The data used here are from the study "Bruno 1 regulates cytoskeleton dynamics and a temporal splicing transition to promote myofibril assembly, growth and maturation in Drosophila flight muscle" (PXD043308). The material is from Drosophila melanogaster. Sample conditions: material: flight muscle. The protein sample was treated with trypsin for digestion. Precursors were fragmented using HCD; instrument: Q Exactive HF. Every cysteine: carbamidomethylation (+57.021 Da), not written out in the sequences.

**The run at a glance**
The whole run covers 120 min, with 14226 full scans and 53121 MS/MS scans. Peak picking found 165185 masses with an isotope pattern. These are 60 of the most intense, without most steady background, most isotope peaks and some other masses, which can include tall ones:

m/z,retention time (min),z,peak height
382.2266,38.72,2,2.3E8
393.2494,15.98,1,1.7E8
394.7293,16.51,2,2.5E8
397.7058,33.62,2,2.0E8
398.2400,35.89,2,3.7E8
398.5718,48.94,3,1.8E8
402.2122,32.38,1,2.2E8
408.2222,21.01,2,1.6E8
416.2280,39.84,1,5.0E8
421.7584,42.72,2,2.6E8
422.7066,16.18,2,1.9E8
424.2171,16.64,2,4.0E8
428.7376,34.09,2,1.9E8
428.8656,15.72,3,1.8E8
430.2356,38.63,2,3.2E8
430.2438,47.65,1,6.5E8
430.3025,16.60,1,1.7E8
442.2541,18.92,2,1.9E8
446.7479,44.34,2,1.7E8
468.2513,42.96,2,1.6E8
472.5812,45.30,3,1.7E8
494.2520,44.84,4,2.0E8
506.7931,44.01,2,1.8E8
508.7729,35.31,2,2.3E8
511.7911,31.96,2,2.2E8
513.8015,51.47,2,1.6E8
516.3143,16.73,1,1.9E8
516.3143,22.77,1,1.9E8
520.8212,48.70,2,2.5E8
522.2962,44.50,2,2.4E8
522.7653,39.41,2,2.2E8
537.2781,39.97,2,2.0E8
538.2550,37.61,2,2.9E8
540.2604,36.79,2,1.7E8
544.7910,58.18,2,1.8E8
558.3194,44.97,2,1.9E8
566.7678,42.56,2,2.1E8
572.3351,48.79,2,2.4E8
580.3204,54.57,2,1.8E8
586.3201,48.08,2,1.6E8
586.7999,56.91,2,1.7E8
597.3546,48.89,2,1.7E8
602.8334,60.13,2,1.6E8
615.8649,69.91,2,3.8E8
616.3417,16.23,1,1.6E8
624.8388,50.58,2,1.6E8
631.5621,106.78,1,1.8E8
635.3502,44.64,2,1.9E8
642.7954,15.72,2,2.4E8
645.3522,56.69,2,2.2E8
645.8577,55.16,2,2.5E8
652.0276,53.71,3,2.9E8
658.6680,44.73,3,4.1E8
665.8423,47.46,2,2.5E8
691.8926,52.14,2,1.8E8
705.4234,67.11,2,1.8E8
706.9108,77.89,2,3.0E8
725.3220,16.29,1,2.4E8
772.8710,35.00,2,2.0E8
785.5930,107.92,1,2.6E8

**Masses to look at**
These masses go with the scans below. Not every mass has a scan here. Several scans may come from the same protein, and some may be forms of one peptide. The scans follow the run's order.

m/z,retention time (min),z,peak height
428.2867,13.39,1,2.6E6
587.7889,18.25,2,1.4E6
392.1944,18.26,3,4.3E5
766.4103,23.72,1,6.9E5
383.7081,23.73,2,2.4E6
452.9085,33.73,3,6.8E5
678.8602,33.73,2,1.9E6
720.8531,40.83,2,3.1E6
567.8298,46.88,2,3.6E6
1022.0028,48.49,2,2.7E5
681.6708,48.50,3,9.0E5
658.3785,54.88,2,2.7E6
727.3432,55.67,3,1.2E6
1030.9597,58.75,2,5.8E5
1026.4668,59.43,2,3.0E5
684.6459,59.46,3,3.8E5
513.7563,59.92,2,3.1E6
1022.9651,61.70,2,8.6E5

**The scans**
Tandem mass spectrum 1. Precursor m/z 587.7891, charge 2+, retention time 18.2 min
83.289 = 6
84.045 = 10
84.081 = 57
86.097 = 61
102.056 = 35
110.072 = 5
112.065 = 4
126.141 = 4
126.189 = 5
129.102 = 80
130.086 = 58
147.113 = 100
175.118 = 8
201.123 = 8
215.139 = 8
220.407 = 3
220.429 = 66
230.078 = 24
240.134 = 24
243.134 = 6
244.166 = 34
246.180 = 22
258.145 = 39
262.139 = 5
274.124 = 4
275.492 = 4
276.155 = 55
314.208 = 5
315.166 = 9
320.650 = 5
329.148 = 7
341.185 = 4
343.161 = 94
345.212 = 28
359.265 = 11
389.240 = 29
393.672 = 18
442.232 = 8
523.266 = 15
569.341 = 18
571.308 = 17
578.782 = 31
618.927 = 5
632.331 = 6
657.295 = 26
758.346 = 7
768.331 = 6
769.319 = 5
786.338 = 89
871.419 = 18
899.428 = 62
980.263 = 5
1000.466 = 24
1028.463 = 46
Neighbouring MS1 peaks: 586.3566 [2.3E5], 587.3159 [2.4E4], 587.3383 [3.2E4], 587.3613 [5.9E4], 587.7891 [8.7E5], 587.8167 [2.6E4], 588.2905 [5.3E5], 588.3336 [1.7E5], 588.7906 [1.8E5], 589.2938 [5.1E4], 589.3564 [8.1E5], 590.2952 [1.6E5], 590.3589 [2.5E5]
Sequence: ERQENELEK (very strong, 99%)
Protein: Titin (sls, Q9I7U4)
Interpreted peaks: 147.113 is y1; 276.155 is y2; 389.240 is y3; 632.331 is y5; 523.266 is y8^2; 657.295 is b5; 329.148 is b5^2; 786.338 is b6; 393.672 is b6^2; 899.428 is b7; 1028.463 is b8; 129.102 is y1-H2O; 130.086 is y1-NH3; 258.145 is y2-H2O; 871.419 is y7-H2O; 768.331 is b6-H2O; 102.056 is a1; 758.346 is a6; 1000.466 is a8; 578.782 is prec-H2O^2; 215.139 is internal EL-CO; 243.134 is internal EL; 84.045 is imm. E-H2O; 84.081 is imm. K-NH3; 86.097 is imm. L/I

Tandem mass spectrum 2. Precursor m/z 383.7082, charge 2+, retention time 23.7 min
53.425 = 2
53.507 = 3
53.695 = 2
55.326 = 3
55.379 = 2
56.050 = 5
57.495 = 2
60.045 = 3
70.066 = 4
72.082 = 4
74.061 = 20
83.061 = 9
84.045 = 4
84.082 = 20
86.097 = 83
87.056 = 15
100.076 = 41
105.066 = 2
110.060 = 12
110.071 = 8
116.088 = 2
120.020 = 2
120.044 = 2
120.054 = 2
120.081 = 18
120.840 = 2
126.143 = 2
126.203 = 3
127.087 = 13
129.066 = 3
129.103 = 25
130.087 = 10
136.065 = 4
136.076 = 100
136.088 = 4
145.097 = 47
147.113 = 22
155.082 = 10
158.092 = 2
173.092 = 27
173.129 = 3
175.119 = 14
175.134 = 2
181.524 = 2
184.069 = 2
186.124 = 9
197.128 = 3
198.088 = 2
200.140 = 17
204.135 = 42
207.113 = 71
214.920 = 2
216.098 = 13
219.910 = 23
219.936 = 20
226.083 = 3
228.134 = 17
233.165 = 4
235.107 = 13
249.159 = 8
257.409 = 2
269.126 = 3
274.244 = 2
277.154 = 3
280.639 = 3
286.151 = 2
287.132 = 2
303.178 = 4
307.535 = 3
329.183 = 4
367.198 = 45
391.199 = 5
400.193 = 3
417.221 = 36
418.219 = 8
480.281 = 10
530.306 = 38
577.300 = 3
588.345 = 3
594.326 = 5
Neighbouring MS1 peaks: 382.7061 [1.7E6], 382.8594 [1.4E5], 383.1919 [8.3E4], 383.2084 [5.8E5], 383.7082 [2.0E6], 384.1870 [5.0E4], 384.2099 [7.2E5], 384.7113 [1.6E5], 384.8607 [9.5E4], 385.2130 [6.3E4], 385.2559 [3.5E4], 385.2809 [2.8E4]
Sequence: ATNLYGK (very strong, 99%)
Protein: Titin (sls, Q9I7U4)
Interpreted peaks: 147.113 is y1; 204.135 is y2; 367.198 is y3; 480.281 is y4; 594.326 is y5; 173.092 is b2; 287.132 is b3; 129.103 is y1-H2O; 130.087 is y1-NH3; 186.124 is y2-H2O; 577.300 is y5-NH3; 155.082 is b2-H2O; 269.126 is b3-H2O; 145.097 is a2; 198.088 is internal TN-H2O; 200.140 is internal NL-CO; 216.098 is internal TN; 228.134 is internal NL; 249.159 is internal LY-CO; 277.154 is internal LY; 329.183 is internal TNL; 391.199 is internal NLY; 74.061 is imm. T; 84.082 is imm. K-NH3; 86.097 is imm. L/I; 87.056 is imm. N; 136.076 is imm. Y

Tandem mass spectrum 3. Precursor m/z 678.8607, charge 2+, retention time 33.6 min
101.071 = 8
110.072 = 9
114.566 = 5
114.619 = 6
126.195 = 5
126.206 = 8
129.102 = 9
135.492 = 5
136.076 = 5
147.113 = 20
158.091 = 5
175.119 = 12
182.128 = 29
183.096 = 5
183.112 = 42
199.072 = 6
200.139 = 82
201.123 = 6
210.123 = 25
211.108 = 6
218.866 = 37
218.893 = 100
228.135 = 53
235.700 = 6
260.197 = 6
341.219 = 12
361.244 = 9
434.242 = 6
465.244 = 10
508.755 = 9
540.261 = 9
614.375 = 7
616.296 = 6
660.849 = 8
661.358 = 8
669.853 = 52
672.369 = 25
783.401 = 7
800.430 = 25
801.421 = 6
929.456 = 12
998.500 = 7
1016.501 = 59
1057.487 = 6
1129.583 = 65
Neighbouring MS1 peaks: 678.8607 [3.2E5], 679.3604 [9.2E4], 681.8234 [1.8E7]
Sequence: QVLSEQSSHTLK (very strong, 99%)
Protein: Titin (sls, Q9I7U4)
Interpreted peaks: 147.113 is y1; 260.197 is y2; 361.244 is y3; 672.369 is y6; 800.430 is y7; 465.244 is y8^2; 1016.501 is y9; 508.755 is y9^2; 1129.583 is y10; 228.135 is b2; 341.219 is b3; 129.102 is y1-H2O; 783.401 is y7-NH3; 998.500 is y9-H2O; 210.123 is b2-H2O; 211.108 is b2-NH3; 540.261 is b5-NH3; 101.071 is a1; 200.139 is a2; 669.853 is prec-H2O^2; 183.112 is internal LS-H2O; 201.123 is internal LS; 110.072 is imm. H

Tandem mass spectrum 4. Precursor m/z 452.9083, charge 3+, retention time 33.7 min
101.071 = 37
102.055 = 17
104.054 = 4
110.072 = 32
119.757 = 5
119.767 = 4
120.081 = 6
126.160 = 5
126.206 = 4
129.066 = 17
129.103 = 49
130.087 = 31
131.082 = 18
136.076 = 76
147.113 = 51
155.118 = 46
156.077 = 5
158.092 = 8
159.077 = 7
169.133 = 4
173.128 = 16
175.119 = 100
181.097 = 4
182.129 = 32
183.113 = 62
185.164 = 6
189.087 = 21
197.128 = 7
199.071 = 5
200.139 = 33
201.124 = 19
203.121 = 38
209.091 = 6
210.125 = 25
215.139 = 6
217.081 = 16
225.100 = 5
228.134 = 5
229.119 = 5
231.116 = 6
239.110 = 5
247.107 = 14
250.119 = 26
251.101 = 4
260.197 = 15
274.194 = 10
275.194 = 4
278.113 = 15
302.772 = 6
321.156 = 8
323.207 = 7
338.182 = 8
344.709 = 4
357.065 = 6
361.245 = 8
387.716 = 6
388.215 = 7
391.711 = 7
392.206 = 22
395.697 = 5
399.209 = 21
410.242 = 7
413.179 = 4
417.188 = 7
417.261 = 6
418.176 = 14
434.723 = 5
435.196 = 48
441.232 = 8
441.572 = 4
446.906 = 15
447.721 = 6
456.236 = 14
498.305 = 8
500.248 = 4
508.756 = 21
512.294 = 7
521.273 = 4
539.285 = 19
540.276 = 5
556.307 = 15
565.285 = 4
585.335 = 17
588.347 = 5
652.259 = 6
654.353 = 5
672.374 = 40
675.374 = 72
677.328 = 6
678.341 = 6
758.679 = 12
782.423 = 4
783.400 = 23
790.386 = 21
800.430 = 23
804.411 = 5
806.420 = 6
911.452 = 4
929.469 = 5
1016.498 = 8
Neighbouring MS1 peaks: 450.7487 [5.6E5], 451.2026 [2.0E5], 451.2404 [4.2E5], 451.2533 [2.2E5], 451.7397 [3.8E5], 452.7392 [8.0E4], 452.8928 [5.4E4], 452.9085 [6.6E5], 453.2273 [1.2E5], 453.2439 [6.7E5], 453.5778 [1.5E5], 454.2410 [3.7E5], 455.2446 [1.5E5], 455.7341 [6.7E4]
The same neutral mass as scan 3, at another charge and at about the same time. The peaks in common include that scan's b2, y1, y2, y3, y6, y7, y9 and y9^2.
Sequence: QVLSEQSSHTLK (very strong, 99%)
Protein: Titin (sls, Q9I7U4)
Interpreted peaks: 147.113 is y1; 260.197 is y2; 361.245 is y3; 498.305 is y4; 585.335 is y5; 672.374 is y6; 800.430 is y7; 929.469 is y8; 1016.498 is y9; 508.756 is y9^2; 565.285 is y10^2; 228.134 is b2; 129.103 is y1-H2O; 130.087 is y1-NH3; 654.353 is y6-H2O; 782.423 is y7-H2O; 783.400 is y7-NH3; 391.711 is y7-H2O^2; 392.206 is y7-NH3^2; 911.452 is y8-H2O; 456.236 is y8-H2O^2; 500.248 is y9-NH3^2; 210.125 is b2-H2O; 323.207 is b3-H2O; 410.242 is b4-H2O; 539.285 is b5-H2O; 540.276 is b5-NH3; 101.071 is a1; 200.139 is a2; 446.906 is prec-H2O^3; 413.179 is internal SSHT; 102.055 is imm. E; 110.072 is imm. H

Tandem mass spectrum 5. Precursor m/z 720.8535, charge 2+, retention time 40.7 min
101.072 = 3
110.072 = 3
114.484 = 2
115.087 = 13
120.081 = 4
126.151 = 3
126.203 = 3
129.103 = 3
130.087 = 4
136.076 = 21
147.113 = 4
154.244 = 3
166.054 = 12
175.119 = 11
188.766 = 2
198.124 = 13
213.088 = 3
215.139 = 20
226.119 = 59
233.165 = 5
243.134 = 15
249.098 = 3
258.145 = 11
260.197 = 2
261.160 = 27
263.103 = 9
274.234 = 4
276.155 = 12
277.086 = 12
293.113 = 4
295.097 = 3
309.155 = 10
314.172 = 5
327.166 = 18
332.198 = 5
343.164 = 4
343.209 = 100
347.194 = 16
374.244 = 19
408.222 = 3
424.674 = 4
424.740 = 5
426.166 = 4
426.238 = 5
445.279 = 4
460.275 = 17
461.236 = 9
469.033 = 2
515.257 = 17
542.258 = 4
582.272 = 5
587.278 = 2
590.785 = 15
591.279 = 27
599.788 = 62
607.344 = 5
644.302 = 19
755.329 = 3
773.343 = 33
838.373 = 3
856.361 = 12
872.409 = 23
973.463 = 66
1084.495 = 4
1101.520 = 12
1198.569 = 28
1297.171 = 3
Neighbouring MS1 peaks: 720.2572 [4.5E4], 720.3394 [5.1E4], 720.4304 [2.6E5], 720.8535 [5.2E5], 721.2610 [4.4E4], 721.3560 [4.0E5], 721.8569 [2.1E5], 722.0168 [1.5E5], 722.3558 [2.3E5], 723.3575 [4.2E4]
Sequence: LEPQTVEEGDPAR (very strong, 99%)
Protein: Titin (sls, Q9I7U4)
Interpreted peaks: 175.119 is y1; 343.209 is y3; 515.257 is y5; 644.302 is y6; 773.343 is y7; 872.409 is y8; 973.463 is y9; 1101.520 is y10; 1198.569 is y11; 599.788 is y11^2; 243.134 is b2; 755.329 is y7-H2O; 1084.495 is y10-NH3; 542.258 is y10-H2O^2; 590.785 is y11-H2O^2; 591.279 is y11-NH3^2; 215.139 is a2; 198.124 is internal PQ-CO; 213.088 is internal DP; 226.119 is internal PQ; 309.155 is internal PQT-H2O; 327.166 is internal PQT; 426.238 is internal PQTV; 101.072 is imm. Q

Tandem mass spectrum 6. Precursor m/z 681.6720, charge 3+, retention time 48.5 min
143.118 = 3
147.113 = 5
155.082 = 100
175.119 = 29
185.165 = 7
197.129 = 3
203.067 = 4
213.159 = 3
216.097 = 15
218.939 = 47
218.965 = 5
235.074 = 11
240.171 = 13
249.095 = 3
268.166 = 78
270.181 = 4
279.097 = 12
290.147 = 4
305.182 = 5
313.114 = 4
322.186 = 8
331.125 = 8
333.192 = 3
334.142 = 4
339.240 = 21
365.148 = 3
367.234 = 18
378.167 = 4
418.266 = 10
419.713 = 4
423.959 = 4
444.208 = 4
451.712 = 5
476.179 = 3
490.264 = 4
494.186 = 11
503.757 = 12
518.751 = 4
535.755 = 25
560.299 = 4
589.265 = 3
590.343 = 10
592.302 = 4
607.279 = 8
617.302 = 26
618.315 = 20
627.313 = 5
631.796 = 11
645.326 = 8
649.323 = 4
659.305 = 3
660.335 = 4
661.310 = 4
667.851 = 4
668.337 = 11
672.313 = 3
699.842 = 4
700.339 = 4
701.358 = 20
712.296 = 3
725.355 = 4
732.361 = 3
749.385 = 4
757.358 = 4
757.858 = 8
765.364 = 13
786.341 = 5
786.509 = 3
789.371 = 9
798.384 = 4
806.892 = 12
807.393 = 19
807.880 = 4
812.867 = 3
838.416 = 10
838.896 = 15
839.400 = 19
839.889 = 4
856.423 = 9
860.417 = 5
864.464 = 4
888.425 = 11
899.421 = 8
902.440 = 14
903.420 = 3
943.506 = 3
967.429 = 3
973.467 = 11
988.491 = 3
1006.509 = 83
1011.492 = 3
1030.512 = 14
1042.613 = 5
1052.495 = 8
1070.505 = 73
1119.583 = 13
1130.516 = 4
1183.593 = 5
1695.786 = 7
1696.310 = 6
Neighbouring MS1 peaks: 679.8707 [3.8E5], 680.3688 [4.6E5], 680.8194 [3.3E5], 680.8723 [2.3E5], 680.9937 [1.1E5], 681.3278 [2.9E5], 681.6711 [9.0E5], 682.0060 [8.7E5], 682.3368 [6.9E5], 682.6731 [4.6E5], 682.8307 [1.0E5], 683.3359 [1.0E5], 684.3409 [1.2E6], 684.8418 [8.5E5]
Sequence: PGIVYDSQLPAHM[Oxidation]QSIDR (very strong, 99%)
Protein: Titin (sls, Q9I7U4)
Interpreted peaks: 175.119 is y1; 290.147 is y2; 490.264 is y4; 618.315 is y5; 765.364 is y6; 451.712 is y7^2; 973.467 is y8; 1070.505 is y9; 535.755 is y9^2; 1183.593 is y10; 592.302 is y10^2; 699.842 is y12^2; 757.358 is y13^2; 838.896 is y14^2; 888.425 is y15^2; 649.323 is y17^3; 155.082 is b2; 268.166 is b3; 367.234 is b4; 645.326 is b6; 732.361 is b7; 860.417 is b8; 701.358 is y6-CH4SO; 838.416 is y7-CH4SO; 419.713 is y7-CH4SO^2; 1006.509 is y9-CH4SO; 1052.495 is y9-H2O; 503.757 is y9-CH4SO^2; 560.299 is y10-CH4SO^2; 667.851 is y12-CH4SO^2; 725.355 is y13-CH4SO^2; 806.892 is y14-CH4SO^2; 856.423 is y15-CH4SO^2; 627.313 is b6-H2O; 240.171 is a3; 339.240 is a4; 660.335 is prec-CH4SO^3; 185.165 is internal IV-CO; 203.067 is internal DS; 213.159 is internal IV; 216.097 is internal SQ; 270.181 is internal GIV; 279.097 is internal YD; 313.114 is internal DSQ-H2O; 331.125 is internal DSQ; 378.167 is internal VYD; 444.208 is internal DSQL; 494.186 is internal YDSQ; 700.339 is y12^2 M+1; 807.393 is y14-CH4SO^2 M+1; 839.400 is y14^2 M+1

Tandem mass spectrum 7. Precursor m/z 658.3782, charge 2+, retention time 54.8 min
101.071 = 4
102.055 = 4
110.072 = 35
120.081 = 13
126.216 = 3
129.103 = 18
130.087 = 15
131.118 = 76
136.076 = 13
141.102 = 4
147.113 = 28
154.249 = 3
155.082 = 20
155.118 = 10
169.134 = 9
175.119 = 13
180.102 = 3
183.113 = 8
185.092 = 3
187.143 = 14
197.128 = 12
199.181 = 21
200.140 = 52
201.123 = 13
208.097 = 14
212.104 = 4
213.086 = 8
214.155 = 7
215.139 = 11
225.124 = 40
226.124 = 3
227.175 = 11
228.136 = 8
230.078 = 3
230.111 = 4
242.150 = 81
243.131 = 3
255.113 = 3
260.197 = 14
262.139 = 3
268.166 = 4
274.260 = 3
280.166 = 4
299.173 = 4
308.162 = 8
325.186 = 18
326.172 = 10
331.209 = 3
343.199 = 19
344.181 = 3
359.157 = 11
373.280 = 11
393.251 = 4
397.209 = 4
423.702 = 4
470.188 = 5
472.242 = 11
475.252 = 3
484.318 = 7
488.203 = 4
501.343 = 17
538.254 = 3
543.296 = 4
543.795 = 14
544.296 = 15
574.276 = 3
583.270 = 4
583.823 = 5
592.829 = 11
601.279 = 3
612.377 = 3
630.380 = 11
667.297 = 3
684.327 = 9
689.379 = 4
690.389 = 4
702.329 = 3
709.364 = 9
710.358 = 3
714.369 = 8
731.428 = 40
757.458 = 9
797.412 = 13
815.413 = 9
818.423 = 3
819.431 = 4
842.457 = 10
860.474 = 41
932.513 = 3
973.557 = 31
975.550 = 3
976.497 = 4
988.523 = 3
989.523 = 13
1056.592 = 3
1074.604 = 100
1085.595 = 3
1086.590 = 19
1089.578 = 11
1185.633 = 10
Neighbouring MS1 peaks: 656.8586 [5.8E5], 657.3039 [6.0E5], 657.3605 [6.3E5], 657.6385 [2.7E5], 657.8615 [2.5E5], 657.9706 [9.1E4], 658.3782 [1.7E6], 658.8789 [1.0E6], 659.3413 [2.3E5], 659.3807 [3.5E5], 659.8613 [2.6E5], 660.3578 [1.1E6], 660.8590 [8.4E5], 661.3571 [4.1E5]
Sequence: LQTLETEQLLK (very strong, 99%)
Protein: Titin (sls, Q9I7U4)
Interpreted peaks: 147.113 is y1; 260.197 is y2; 373.280 is y3; 501.343 is y4; 630.380 is y5; 731.428 is y6; 860.474 is y7; 973.557 is y8; 1074.604 is y9; 242.150 is b2; 343.199 is b3; 815.413 is b7; 129.103 is y1-H2O; 130.087 is y1-NH3; 484.318 is y4-NH3; 612.377 is y5-H2O; 842.457 is y7-H2O; 1056.592 is y9-H2O; 1185.633 is y10-NH3; 592.829 is y10-H2O^2; 225.124 is b2-NH3; 325.186 is b3-H2O; 326.172 is b3-NH3; 797.412 is b7-H2O; 214.155 is a2; 187.143 is internal TL-CO; 197.128 is internal TL-H2O; 199.181 is internal LL-CO; 212.104 is internal QT-H2O; 215.139 is internal TL; 227.175 is internal LL; 230.111 is internal QT; 344.181 is internal TLE; 359.157 is internal TEQ; 472.242 is internal QTLE; 488.203 is internal ETEQ; 101.071 is imm. Q; 102.055 is imm. E; 226.124 is b2-NH3 M+1

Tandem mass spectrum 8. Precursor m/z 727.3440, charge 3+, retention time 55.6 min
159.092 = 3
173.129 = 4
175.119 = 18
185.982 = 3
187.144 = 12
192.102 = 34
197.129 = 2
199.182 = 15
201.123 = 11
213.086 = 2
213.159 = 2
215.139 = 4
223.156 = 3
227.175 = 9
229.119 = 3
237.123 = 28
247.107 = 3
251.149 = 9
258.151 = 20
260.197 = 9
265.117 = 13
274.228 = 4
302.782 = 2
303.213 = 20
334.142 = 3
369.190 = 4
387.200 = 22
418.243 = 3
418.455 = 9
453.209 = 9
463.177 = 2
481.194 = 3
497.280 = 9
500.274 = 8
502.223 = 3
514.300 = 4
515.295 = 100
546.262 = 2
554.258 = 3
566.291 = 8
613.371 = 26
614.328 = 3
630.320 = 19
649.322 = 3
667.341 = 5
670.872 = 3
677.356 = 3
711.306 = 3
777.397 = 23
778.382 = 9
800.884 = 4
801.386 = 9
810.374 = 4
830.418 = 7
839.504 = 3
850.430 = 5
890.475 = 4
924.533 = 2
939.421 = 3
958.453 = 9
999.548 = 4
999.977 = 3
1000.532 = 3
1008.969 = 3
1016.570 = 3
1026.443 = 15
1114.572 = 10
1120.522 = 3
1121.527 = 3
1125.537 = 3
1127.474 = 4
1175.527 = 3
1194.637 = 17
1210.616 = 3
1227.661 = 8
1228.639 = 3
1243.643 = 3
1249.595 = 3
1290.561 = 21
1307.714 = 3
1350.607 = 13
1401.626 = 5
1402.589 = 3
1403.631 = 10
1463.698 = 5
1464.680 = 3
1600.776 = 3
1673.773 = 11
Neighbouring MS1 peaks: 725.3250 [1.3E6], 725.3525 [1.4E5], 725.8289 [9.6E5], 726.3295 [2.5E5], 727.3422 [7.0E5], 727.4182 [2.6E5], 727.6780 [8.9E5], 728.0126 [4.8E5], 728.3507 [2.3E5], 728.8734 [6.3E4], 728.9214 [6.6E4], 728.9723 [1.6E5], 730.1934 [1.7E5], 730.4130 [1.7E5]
Sequence: YTSEVHLTEDDLFDPDRK (very strong, 99%)
Protein: Titin (sls, Q9I7U4)
Interpreted peaks: 303.213 is y2; 418.243 is y3; 515.295 is y4; 258.151 is y4^2; 630.320 is y5; 777.397 is y6; 890.475 is y7; 1120.522 is y9; 1350.607 is y11; 1463.698 is y12; 1600.776 is y13; 800.884 is y13^2; 850.430 is y14^2; 958.453 is y16^2; 1008.969 is y17^2; 265.117 is b2; 481.194 is b4; 830.418 is b7; 1175.527 is b10; 1290.561 is b11; 1403.631 is b12; 939.421 is b16^2; 497.280 is y4-H2O; 999.977 is y17-H2O^2; 247.107 is b2-H2O; 334.142 is b3-H2O; 463.177 is b4-H2O; 237.123 is a2; 187.144 is internal LT-CO; 197.129 is internal LT-H2O; 201.123 is internal EV-CO; 213.086 is internal DP; 215.139 is internal LT; 223.156 is internal HL-CO; 229.119 is internal EV; 251.149 is internal HL; 369.190 is internal PDR; 453.209 is internal SEVH; 1121.527 is y9 M+1

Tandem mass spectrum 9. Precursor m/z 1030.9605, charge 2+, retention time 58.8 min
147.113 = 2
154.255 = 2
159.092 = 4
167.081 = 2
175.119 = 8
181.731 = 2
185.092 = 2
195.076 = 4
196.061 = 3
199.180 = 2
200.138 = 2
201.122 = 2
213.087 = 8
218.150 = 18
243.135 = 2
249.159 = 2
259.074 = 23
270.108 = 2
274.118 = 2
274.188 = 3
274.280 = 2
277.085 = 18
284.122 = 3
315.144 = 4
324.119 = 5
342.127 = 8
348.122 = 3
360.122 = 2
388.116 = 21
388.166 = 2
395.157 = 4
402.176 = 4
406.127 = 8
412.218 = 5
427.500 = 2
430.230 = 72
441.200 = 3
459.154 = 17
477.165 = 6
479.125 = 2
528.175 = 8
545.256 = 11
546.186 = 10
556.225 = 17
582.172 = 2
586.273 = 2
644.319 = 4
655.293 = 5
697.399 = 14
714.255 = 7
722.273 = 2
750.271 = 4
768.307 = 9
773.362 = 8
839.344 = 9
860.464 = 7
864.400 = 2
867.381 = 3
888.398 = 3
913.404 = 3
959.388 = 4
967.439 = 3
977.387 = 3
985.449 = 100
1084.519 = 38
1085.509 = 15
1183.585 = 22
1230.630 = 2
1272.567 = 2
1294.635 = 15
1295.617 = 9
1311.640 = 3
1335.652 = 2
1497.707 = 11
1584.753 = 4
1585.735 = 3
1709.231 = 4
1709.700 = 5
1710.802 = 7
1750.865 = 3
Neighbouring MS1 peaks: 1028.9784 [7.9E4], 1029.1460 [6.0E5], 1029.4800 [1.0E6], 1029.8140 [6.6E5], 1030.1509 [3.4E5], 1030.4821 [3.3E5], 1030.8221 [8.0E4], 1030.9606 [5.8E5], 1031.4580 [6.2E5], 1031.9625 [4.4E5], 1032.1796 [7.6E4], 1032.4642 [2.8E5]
Sequence: EM[Oxidation]EASWQVVPDEVDPDAK (very strong, 99%)
Protein: Titin (sls, Q9I7U4)
Interpreted peaks: 147.113 is y1; 218.150 is y2; 430.230 is y4; 545.256 is y5; 644.319 is y6; 773.362 is y7; 888.398 is y8; 985.449 is y9; 1084.519 is y10; 1183.585 is y11; 1311.640 is y12; 1497.707 is y13; 1584.753 is y14; 277.085 is b2; 406.127 is b3; 477.165 is b4; 750.271 is b6; 200.138 is y2-H2O; 201.122 is y2-NH3; 412.218 is y4-H2O; 967.439 is y9-H2O; 213.087 is b2-CH4SO; 259.074 is b2-H2O; 342.127 is b3-CH4SO; 388.116 is b3-H2O; 459.154 is b4-H2O; 546.186 is b5-H2O; 913.404 is b8-CH4SO; 959.388 is b8-H2O; 274.118 is internal SW; 284.122 is internal PDA; 315.144 is internal WQ; 348.122 is internal M[Oxidation]EA; 402.176 is internal SWQ; 441.200 is internal VPDE; 556.225 is internal PDEVD; 159.092 is imm. W

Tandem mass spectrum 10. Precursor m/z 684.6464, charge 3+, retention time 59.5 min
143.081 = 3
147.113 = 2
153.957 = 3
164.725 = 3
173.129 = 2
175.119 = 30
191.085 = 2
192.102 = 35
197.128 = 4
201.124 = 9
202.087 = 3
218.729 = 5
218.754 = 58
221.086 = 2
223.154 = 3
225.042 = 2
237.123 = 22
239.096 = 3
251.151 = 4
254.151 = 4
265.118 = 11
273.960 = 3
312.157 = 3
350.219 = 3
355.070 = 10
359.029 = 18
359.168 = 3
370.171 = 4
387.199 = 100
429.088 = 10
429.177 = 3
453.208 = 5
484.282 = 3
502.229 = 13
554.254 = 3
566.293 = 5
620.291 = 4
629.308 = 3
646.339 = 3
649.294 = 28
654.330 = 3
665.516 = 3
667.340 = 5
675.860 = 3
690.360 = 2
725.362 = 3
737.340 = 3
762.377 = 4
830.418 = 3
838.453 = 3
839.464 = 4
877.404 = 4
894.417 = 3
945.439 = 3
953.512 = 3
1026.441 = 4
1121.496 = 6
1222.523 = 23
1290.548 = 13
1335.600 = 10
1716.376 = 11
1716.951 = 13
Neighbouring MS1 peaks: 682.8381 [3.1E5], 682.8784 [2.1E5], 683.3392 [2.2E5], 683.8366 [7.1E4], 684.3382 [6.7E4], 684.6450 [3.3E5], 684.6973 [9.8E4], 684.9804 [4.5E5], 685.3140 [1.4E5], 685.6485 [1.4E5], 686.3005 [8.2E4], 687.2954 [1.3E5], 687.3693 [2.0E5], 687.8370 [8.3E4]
Compared with scan 8, the neutral mass is about 128.09 Da lighter. Recurring here: scan 8's b2, b7 and b11. Shifted by that mass: scan 8's y2 to 175.119 (y1 here), y4 to 387.199 (y3 here), y5 to 502.229 (y4 here), y6 to 649.294 (y5 here), y7 to 762.377 (y6 here).
Sequence: YTSEVHLTEDDLFDPDR (very strong, 99%)
Protein: Titin (sls, Q9I7U4)
Interpreted peaks: 175.119 is y1; 387.199 is y3; 502.229 is y4; 649.294 is y5; 762.377 is y6; 877.404 is y7; 1222.523 is y10; 1335.600 is y11; 894.417 is y15^2; 265.118 is b2; 359.168 is b6^2; 830.418 is b7; 1290.548 is b11; 370.171 is y3-NH3; 237.123 is a2; 223.154 is internal HL-CO; 251.151 is internal HL; 350.219 is internal VHL; 453.208 is internal SEVH

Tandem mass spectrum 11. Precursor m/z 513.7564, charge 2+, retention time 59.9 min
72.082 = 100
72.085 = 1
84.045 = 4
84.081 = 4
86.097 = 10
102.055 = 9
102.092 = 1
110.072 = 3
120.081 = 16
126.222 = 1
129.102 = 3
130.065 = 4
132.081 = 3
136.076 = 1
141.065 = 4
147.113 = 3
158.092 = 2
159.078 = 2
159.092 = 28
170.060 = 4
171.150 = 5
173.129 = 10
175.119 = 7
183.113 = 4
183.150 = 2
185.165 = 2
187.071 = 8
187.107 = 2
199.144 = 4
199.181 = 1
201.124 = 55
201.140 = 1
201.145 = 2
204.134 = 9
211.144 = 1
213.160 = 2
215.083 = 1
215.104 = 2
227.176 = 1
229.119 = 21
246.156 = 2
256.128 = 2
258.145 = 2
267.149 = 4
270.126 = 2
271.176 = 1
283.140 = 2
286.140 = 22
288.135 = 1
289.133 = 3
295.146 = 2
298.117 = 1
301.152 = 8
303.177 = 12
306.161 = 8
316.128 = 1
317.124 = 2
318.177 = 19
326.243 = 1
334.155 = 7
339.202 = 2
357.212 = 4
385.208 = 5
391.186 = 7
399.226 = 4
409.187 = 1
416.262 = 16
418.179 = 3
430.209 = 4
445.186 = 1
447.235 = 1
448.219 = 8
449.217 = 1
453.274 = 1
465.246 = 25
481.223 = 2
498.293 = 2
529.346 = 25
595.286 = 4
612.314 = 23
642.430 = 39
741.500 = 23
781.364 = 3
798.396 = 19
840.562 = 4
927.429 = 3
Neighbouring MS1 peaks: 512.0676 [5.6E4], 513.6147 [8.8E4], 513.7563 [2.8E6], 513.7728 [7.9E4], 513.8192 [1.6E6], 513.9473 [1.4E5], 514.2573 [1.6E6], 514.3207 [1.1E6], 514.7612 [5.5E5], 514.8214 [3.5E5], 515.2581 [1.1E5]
Sequence: VEWFFNGK (very strong, 99%)
Protein: Titin (sls, Q9I7U4)
Interpreted peaks: 147.113 is y1; 204.134 is y2; 318.177 is y3; 465.246 is y4; 612.314 is y5; 798.396 is y6; 927.429 is y7; 229.119 is b2; 129.102 is y1-H2O; 187.107 is y2-NH3; 301.152 is y3-NH3; 447.235 is y4-H2O; 448.219 is y4-NH3; 595.286 is y5-NH3; 781.364 is y6-NH3; 391.186 is y6-NH3^2; 201.124 is a2; 267.149 is internal FF-CO; 288.135 is internal EW-CO; 295.146 is internal FF; 298.117 is internal EW-H2O; 306.161 is internal WF-CO; 316.128 is internal EW; 334.155 is internal WF; 409.187 is internal FFN; 481.223 is internal WFF; 72.082 is imm. V; 84.045 is imm. E-H2O; 84.081 is imm. K-NH3; 102.055 is imm. E; 120.081 is imm. F; 159.092 is imm. W

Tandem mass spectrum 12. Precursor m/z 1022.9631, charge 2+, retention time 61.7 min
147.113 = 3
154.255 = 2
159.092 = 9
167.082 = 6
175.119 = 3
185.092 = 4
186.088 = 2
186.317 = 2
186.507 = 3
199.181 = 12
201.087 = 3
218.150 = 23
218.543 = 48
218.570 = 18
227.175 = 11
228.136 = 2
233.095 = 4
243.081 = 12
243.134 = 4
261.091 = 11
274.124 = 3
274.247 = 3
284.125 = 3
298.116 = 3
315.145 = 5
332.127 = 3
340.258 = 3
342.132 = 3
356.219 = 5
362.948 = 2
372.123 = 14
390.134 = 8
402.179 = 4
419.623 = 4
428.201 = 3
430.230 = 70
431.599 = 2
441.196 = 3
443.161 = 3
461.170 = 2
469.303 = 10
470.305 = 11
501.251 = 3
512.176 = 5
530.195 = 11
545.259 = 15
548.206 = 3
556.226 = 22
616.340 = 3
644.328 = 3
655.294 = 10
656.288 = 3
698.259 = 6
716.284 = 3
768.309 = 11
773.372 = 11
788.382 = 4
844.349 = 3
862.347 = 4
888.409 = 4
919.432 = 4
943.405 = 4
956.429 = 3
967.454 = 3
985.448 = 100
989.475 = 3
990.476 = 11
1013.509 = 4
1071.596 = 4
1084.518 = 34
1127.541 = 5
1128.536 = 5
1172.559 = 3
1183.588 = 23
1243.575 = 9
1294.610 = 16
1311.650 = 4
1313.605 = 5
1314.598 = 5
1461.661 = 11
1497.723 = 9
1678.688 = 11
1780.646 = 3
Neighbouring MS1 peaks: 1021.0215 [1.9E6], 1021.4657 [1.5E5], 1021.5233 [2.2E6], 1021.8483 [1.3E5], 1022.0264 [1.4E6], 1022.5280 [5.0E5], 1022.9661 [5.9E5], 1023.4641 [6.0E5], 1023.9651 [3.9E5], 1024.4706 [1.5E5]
Relative to scan 9, the neutral mass is about 15.99 Da lighter. Shared peaks include that scan's y6, y7, y8, y9, y10, y11, y12 and y13. Moved by the same mass: that scan's b2 to 261.091, b3 to 390.134, b4 to 461.170.
Sequence: EMEASWQVVPDEVDPDAK (very strong, 99%)
Protein: Titin (sls, Q9I7U4)
Interpreted peaks: 147.113 is y1; 218.150 is y2; 430.230 is y4; 545.259 is y5; 644.328 is y6; 773.372 is y7; 888.409 is y8; 985.448 is y9; 1084.518 is y10; 1183.588 is y11; 1311.650 is y12; 1497.723 is y13; 261.091 is b2; 390.134 is b3; 461.170 is b4; 548.206 is b5; 862.347 is b7; 967.454 is y9-H2O; 1294.610 is y12-NH3; 243.081 is b2-H2O; 372.123 is b3-H2O; 443.161 is b4-H2O; 530.195 is b5-H2O; 716.284 is b6-H2O; 943.405 is b8-H2O; 233.095 is a2; 201.087 is internal EA; 228.136 is internal QV; 284.125 is internal PDA; 315.145 is internal WQ; 332.127 is internal MEA; 342.132 is internal PDE; 402.179 is internal SWQ; 441.196 is internal VPDE; 501.251 is internal SWQV; 556.226 is internal PDEVD; 159.092 is imm. W

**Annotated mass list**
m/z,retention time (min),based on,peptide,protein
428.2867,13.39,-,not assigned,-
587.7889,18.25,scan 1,ERQENELEK,sls
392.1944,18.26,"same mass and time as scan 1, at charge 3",ERQENELEK,sls
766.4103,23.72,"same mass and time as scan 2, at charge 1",ATNLYGK,sls
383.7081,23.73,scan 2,ATNLYGK,sls
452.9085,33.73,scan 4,QVLSEQSSHTLK,sls
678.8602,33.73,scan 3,QVLSEQSSHTLK,sls
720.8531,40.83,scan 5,LEPQTVEEGDPAR,sls
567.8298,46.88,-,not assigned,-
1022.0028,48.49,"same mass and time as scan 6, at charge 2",PGIVYDSQLPAHM[Oxidation]QSIDR,sls
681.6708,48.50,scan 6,PGIVYDSQLPAHM[Oxidation]QSIDR,sls
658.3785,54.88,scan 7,LQTLETEQLLK,sls
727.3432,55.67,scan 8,YTSEVHLTEDDLFDPDRK,sls
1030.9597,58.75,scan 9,EM[Oxidation]EASWQVVPDEVDPDAK,sls
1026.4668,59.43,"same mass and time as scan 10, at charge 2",YTSEVHLTEDDLFDPDR,sls
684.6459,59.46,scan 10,YTSEVHLTEDDLFDPDR,sls
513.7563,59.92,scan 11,VEWFFNGK,sls
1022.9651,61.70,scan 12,EMEASWQVVPDEVDPDAK,sls

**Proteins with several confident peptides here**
- Scans 1, 2, 3, 4, 5, 6, 7, 8, 9, 10, 11 and 12: 10 peptides of Titin (sls, Q9I7U4). These scans cover residues 3934-3951, 3988-3995, 4031-4037, 4050-4067, 4070-4087, 4098-4110, 4209-4217, 4224-4235 and 4268-4278 of its 18141 residues.